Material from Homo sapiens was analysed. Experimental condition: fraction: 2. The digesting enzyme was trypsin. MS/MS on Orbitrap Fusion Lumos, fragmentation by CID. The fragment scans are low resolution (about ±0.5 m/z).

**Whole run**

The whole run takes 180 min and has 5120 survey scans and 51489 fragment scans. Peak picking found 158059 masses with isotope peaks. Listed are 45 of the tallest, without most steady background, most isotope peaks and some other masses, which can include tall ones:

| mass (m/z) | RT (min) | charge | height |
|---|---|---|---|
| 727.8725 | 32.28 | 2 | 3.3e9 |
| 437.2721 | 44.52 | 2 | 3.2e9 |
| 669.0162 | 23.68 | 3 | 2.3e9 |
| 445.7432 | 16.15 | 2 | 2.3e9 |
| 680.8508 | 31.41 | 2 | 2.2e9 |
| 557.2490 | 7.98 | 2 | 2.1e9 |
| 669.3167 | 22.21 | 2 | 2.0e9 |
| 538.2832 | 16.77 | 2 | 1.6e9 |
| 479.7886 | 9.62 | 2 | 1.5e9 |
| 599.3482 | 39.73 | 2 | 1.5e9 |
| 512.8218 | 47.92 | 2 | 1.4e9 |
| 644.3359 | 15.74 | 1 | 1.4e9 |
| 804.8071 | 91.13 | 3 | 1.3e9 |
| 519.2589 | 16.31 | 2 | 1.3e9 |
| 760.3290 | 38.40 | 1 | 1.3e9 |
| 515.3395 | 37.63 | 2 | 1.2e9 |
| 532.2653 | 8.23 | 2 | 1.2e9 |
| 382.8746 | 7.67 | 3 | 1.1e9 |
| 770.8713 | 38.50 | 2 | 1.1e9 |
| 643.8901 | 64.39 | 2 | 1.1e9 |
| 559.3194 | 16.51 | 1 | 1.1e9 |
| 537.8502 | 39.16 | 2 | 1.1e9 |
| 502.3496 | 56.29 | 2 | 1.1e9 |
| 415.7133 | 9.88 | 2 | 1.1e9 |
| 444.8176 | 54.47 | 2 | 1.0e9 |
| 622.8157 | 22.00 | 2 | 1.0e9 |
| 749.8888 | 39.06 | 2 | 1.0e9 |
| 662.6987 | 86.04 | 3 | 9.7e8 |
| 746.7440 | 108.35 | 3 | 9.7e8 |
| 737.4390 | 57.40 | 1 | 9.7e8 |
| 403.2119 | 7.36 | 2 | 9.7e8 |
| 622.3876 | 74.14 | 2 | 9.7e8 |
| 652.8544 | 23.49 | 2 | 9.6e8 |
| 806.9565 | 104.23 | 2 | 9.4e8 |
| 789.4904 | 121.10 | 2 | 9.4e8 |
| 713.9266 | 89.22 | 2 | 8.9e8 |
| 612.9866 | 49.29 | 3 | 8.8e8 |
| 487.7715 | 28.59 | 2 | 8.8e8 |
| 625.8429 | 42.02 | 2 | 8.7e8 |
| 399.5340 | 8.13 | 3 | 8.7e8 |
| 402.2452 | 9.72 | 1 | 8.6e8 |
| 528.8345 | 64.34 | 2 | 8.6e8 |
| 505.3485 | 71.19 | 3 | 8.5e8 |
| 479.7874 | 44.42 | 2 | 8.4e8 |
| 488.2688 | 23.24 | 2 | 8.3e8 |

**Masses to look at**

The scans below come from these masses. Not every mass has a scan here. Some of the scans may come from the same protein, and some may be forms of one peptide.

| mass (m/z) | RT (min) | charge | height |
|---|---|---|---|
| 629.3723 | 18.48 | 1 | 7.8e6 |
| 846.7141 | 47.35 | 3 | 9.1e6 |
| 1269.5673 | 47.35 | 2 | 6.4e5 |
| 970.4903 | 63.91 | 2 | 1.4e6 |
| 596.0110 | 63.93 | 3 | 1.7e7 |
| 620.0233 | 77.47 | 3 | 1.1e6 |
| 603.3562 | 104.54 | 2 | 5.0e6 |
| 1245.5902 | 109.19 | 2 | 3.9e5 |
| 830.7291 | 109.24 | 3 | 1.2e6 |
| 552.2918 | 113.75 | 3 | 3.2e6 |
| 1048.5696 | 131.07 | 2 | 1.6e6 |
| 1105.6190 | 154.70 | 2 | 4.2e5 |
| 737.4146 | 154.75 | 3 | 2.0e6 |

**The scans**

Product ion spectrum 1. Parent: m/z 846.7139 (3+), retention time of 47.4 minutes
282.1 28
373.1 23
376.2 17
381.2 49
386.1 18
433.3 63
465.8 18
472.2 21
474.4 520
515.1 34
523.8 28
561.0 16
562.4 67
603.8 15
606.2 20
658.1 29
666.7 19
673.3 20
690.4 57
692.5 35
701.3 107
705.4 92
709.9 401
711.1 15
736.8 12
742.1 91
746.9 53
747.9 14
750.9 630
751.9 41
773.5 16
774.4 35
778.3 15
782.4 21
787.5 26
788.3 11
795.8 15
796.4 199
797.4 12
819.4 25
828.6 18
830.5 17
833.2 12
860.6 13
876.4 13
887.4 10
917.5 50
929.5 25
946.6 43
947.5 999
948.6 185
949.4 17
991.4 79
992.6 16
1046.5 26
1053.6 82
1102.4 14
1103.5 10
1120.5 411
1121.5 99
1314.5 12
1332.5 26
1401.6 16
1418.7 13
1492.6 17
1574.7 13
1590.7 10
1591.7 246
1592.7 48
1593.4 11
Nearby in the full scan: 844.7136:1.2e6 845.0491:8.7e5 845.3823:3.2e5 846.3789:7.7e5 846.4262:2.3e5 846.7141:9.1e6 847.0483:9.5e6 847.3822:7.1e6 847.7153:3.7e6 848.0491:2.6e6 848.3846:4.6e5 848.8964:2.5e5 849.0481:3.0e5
Candidates, best first: {"(tmt)-DC(cam)TVNGDEPDC(cam)VPC(cam)QEGK(tmt)": "99%"}
Source protein: Tumor necrosis factor receptor superfamily member 6 (FAS, P25445)
Peaks accounted for: 433.3 = y2, 474.4 = y6^2, 523.8 = y7^2, 562.4 = y3, 606.2 = b3, 690.4 = y4, 701.3 = y10-17^2 or y10-18^2, 705.4 = b4, 709.9 = y10^2, 746.9 = b11^2, 774.4 = y11^2, 787.5 = b12-18^2, 796.4 = b12^2, 819.4 = b5, 917.5 = y14^2, 929.5 = y6-18, 947.5 = y6, 948.6 = y6 iso1, 991.4 = b7, 992.6 = b7 iso1, 1046.5 = y7, 1053.6 = b16^2, 1120.5 = b8, 1121.5 = b8 iso1, 1332.5 = b10, 1418.7 = y10, 1492.6 = b11, 1591.7 = b12, 1592.7 = b12 iso1

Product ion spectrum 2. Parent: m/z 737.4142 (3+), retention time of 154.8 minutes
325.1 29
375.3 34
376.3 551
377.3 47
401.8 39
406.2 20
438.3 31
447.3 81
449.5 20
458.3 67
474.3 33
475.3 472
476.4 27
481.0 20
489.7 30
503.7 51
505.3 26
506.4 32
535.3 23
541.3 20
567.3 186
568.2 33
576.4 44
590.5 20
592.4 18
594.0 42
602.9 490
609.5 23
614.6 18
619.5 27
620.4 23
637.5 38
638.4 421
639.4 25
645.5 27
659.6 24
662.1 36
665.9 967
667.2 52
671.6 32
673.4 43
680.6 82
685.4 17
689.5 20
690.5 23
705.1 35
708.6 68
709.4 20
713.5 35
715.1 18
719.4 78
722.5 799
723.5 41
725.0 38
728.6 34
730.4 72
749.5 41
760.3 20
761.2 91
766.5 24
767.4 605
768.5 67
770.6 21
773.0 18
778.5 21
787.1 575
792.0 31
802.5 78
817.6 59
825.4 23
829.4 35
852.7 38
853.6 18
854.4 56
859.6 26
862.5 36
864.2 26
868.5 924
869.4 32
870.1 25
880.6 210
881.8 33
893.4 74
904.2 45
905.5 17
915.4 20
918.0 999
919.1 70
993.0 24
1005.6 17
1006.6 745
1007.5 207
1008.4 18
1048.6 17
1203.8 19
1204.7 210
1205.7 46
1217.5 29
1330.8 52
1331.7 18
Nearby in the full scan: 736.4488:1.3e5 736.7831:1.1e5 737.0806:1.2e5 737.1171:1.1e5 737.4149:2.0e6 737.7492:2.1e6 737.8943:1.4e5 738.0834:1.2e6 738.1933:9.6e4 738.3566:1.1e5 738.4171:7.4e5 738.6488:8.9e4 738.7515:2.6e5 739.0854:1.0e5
Candidates, best first: {"(tmt)-FEINC(cam)IPNLIEYVK(tmt)": "99%"}
Source protein: Protein virilizer homolog (VIRMA, Q69YN4)
Peaks accounted for: 376.3 = y1, 447.3 = b5^2, 458.3 = y2-17, 475.3 = y2, 476.4 = y2 iso1, 506.4 = b2, 602.9 = y8^2, 619.5 = b3, 638.4 = y3, 639.4 = y3 iso1, 659.6 = y9^2, 665.9 = b9^2, 722.5 = b10^2, 749.5 = y4-18, 767.4 = y4, 768.5 = y4 iso1, 787.1 = b11^2, 862.5 = y5-18, 868.5 = b12^2, 880.6 = y5, 893.4 = b5, 1006.6 = b6, 1007.5 = b6 iso1, 1204.7 = y8, 1205.7 = y8 iso1, 1217.5 = b8, 1330.8 = b9, 1331.7 = b9 iso1

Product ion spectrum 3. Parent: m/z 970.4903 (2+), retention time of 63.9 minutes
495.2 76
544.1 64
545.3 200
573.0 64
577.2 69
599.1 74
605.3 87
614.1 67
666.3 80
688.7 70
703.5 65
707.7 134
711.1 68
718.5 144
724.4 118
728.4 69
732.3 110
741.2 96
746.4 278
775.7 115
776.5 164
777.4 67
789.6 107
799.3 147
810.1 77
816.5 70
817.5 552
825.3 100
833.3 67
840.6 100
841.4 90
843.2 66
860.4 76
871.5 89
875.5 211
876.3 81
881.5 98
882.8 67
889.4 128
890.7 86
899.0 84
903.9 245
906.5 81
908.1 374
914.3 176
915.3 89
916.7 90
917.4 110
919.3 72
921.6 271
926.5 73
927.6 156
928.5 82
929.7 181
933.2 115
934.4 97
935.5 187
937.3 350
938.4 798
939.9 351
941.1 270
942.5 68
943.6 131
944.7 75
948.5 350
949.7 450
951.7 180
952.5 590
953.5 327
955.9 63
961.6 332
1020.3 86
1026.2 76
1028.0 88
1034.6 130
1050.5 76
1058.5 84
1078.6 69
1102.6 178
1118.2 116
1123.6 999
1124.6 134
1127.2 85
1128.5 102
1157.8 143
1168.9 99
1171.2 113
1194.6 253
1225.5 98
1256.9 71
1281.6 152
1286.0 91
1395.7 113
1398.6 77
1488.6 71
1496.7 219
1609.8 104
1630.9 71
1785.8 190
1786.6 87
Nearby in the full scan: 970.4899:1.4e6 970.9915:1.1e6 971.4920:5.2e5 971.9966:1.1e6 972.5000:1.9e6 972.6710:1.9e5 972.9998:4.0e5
Candidates, best first: {"(tmt)-TLTNSAPMTQSFQER": "99%"}
Source protein: Endonuclease domain-containing 1 protein (ENDOD1, O94919)
Peaks accounted for: 545.3 = b3, 666.3 = y5, 718.5 = a5, 728.4 = b5-18, 746.4 = b5, 789.6 = a6, 817.5 = b6, 961.6 = parent-18^2, 1123.6 = y9, 1124.6 = y9 iso1, 1194.6 = y10, 1281.6 = y11, 1395.7 = y12, 1496.7 = y13, 1609.8 = y14

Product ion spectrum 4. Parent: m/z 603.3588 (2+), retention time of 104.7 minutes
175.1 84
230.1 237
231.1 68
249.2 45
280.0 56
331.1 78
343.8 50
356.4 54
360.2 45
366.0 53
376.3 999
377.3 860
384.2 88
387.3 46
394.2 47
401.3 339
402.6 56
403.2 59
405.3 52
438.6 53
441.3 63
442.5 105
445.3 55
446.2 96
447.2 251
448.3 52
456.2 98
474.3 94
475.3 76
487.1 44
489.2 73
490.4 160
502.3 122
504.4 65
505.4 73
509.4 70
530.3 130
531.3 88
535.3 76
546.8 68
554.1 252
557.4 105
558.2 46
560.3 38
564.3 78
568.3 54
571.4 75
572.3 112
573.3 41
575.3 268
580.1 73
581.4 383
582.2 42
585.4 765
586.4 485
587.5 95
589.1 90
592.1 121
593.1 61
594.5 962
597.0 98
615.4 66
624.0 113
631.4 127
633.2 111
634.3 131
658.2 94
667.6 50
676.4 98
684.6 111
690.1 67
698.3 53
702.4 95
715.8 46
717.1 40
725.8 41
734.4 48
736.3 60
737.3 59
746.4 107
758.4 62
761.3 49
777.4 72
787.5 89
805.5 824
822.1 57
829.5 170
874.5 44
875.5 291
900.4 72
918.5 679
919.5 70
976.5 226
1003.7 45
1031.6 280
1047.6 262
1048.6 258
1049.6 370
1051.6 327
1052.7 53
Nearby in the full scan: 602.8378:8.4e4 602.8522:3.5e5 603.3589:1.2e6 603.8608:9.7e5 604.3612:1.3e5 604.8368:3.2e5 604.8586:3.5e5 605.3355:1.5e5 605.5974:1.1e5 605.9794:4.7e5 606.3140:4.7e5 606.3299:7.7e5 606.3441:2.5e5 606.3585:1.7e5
Candidates, best first: {"(tmt)-TMLTELLR": "98%"}
Source protein: Protein virilizer homolog (VIRMA, Q69YN4)
Peaks accounted for: 175.1 = y1, 384.2 = y3-17, 401.3 = y3, 530.3 = y4, 557.4 = b3-18, 575.3 = b3, 594.5 = parent-18^2, 631.4 = y5, 676.4 = b4, 777.4 = a5, 787.5 = b5-18, 805.5 = b5, 875.5 = y7, 900.4 = b6-18, 918.5 = b6, 919.5 = b6 iso1, 1031.6 = b7

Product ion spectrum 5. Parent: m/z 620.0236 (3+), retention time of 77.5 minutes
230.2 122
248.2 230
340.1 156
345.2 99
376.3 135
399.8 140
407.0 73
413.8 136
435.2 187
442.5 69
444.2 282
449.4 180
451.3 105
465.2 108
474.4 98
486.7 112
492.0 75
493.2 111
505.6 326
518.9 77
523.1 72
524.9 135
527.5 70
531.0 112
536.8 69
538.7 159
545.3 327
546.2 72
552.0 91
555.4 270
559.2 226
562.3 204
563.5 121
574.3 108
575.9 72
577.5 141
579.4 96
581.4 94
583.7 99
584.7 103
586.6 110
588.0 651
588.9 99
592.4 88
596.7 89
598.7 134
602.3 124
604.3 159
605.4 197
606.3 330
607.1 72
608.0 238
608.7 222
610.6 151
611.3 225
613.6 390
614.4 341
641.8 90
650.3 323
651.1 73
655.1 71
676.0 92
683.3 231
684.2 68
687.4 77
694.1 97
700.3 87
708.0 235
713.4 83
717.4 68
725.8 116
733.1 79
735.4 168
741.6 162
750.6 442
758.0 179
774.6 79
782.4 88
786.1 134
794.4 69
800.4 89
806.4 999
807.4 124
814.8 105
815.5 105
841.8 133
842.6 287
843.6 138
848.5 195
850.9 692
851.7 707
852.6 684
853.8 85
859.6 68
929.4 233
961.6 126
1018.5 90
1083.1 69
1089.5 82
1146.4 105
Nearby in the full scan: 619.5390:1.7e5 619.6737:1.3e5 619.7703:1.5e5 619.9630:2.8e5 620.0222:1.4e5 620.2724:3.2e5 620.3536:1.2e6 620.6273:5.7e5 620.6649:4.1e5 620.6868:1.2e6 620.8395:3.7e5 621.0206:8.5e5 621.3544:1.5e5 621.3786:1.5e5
Candidates, best first: no peptide assigned

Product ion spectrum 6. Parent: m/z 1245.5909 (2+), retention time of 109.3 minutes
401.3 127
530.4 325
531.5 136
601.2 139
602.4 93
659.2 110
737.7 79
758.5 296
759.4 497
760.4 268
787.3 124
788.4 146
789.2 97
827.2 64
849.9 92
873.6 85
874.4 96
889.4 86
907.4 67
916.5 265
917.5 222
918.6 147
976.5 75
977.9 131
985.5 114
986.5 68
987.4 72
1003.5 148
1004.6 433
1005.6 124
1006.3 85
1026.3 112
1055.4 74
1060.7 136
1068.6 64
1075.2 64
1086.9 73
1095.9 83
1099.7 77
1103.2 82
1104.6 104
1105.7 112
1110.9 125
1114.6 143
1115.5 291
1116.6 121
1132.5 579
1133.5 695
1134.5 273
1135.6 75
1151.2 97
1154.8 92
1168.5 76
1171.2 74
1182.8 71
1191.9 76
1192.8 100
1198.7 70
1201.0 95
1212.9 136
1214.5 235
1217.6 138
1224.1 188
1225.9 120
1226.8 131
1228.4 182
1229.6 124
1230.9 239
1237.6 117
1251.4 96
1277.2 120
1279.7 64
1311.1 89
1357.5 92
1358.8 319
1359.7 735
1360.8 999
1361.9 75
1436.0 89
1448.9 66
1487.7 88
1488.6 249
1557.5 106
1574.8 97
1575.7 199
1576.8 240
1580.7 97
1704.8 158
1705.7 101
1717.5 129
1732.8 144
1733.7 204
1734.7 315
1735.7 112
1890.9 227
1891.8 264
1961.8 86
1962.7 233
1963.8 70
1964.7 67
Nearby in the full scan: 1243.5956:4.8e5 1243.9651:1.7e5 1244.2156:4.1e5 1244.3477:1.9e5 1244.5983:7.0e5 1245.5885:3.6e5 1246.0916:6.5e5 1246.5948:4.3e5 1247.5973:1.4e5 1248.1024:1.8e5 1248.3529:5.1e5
Candidates, best first: {"(tmt)-ELEGEESEPQEMDIDEILR": "99%"}
Source protein: Chromodomain-helicase-DNA-binding protein 2 (CHD2, O14647)
Peaks accounted for: 401.3 = y3, 530.4 = y4, 531.5 = y4 iso1, 601.2 = b3, 758.5 = y6, 759.4 = a5, 787.3 = b5, 873.6 = y7, 916.5 = b6, 985.5 = b7-18, 987.4 = y8-17, 1003.5 = b7, 1004.6 = y8, 1005.6 = y8 iso1, 1104.6 = a8, 1114.6 = b8-18, 1115.5 = y9-18 or b8-17, 1132.5 = b8, 1133.5 = y9, 1134.5 = y9 iso1, 1357.5 = b10, 1358.8 = y11, 1487.7 = y12, 1574.8 = y13, 1732.8 = b13

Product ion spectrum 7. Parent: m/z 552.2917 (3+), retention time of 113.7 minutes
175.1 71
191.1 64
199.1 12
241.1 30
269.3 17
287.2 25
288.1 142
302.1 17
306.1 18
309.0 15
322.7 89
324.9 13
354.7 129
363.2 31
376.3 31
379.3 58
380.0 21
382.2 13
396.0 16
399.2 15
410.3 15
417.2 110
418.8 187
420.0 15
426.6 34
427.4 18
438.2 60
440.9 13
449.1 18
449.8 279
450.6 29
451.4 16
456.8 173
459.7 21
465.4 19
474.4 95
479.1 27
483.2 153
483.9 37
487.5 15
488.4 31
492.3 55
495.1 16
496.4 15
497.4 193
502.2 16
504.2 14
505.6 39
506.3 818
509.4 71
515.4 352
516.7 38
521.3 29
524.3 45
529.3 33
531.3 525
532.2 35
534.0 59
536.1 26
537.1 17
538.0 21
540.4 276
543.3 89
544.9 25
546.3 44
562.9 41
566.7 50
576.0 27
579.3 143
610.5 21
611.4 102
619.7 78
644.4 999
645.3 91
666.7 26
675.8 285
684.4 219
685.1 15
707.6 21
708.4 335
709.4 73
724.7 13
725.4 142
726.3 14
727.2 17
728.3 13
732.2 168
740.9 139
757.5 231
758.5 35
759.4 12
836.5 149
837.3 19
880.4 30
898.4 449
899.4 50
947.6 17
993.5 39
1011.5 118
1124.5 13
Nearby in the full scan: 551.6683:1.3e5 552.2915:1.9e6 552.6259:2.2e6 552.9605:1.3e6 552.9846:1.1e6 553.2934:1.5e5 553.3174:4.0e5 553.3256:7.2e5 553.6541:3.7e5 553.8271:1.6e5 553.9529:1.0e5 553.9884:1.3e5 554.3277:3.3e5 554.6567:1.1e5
Candidates, best first: unknown

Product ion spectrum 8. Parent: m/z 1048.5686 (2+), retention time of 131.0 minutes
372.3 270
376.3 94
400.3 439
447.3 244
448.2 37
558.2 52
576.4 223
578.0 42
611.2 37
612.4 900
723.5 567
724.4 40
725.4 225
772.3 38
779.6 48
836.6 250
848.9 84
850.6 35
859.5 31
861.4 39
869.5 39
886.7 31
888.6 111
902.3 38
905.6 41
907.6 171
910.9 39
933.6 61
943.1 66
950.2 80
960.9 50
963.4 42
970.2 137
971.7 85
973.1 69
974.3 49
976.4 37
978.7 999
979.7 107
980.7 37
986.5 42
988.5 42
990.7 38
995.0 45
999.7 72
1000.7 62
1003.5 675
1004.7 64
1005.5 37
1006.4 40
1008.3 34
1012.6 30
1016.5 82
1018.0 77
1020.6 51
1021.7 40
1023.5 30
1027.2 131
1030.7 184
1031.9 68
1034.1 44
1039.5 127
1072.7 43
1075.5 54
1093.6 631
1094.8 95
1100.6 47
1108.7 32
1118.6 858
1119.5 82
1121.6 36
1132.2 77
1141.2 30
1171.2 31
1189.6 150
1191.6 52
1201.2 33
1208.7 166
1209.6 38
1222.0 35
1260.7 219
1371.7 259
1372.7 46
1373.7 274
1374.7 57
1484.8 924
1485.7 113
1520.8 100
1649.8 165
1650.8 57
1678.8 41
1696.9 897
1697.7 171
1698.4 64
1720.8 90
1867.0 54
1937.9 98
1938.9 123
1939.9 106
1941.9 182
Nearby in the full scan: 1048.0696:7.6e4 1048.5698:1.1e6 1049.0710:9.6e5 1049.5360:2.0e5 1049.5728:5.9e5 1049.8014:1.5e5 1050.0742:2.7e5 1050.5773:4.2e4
Candidates, best first: {"(tmt)-GIPDLYDDAAIFEAK(tmt)": "99%"}
Source protein: Squalene monooxygenase (SQLE, Q14534)
Peaks accounted for: 372.3 = a2, 376.3 = y1, 400.3 = b2, 447.3 = y2, 448.2 = y2 iso1, 576.4 = y3, 612.4 = b4, 723.5 = y4, 724.4 = y4 iso1, 725.4 = b5, 836.6 = y5, 848.9 = y13^2, 888.6 = b6, 905.6 = y14^2, 907.6 = y6, 978.7 = y7, 979.7 = y7 iso1, 1003.5 = b7, 1004.7 = b7 iso1, 1039.5 = parent-18^2, 1075.5 = y8-18, 1093.6 = y8, 1094.8 = y8 iso1, 1100.6 = b8-18, 1118.6 = b8, 1119.5 = b8 iso1, 1189.6 = b9, 1191.6 = y9-17, 1208.7 = y9, 1209.6 = y9 iso1, 1260.7 = b10, 1371.7 = y10, 1372.7 = y10 iso1, 1373.7 = b11, 1374.7 = b11 iso1, 1484.8 = y11, 1485.7 = y11 iso1, 1520.8 = b12, 1649.8 = b13, 1650.8 = b13 iso1, 1678.8 = y13-18, 1696.9 = y13, 1697.7 = y13 iso1, 1720.8 = b14

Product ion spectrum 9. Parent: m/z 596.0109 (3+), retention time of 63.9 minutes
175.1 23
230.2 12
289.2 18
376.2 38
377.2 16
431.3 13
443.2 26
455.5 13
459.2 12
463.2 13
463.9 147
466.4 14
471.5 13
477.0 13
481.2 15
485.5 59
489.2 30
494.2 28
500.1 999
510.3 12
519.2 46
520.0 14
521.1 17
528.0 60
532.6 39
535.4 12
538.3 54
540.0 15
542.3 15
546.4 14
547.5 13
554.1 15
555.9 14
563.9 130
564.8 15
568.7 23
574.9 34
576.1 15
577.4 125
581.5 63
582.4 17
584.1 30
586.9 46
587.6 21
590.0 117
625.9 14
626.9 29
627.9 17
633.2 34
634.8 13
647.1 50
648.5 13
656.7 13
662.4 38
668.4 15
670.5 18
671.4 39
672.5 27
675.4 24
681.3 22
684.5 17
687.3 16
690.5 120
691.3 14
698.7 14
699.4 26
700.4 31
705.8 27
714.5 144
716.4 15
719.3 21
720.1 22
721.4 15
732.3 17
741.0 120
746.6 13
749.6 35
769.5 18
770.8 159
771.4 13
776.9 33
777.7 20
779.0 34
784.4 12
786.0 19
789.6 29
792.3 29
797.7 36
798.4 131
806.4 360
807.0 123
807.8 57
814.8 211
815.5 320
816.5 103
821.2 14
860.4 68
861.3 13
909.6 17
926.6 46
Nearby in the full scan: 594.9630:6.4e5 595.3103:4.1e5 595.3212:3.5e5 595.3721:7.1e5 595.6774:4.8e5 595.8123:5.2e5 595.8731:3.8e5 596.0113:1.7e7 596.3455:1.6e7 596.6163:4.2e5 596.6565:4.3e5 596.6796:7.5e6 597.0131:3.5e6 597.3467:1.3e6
Candidates, best first: {"(ac)-MDTSRVQPIK(tmt)LAR": "99%"}
Source protein: Small ribosomal subunit protein eS28 (RPS28, P62857)
Peaks accounted for: 175.1 = y1, 463.9 = y6^2, 500.1 = y11^3, 528.0 = y7^2, 577.4 = y8^2, 590.0 = parent-18^3, 633.2 = b5, 714.5 = b10^2, 749.6 = y11^2, 770.8 = b11^2, 806.4 = b12^2, 860.4 = b7, 861.3 = b7 iso1, 926.6 = y6

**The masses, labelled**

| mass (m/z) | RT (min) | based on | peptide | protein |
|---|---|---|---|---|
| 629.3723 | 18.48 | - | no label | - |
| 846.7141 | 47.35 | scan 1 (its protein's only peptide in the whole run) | (tmt)-DC(cam)TVNGDEPDC(cam)VPC(cam)QEGK(tmt) | FAS (rests on one peptide) |
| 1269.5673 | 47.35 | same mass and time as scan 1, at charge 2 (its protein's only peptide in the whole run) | (tmt)-DC(cam)TVNGDEPDC(cam)VPC(cam)QEGK(tmt) | FAS (rests on one peptide) |
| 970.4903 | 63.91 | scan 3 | (tmt)-TLTNSAPMTQSFQER | ENDOD1 |
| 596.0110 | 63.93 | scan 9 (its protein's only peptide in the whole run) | (ac)-MDTSRVQPIK(tmt)LAR | RPS28 (rests on one peptide) |
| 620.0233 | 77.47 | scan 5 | no label | - |
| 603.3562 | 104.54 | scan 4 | (tmt)-TMLTELLR | VIRMA |
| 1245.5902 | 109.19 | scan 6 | (tmt)-ELEGEESEPQEMDIDEILR | CHD2 |
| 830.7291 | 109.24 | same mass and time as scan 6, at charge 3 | (tmt)-ELEGEESEPQEMDIDEILR | CHD2 |
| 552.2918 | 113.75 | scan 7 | no label | - |
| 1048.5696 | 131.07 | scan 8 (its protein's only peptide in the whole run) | (tmt)-GIPDLYDDAAIFEAK(tmt) | SQLE (rests on one peptide) |
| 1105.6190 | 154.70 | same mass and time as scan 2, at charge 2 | (tmt)-FEINC(cam)IPNLIEYVK(tmt) | VIRMA |
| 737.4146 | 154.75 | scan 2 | (tmt)-FEINC(cam)IPNLIEYVK(tmt) | VIRMA |

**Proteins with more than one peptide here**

- Scans 2 and 4: 2 peptides of Protein virilizer homolog (VIRMA, Q69YN4). These scans cover residues 903-916 and 1015-1022 of its 1812 residues.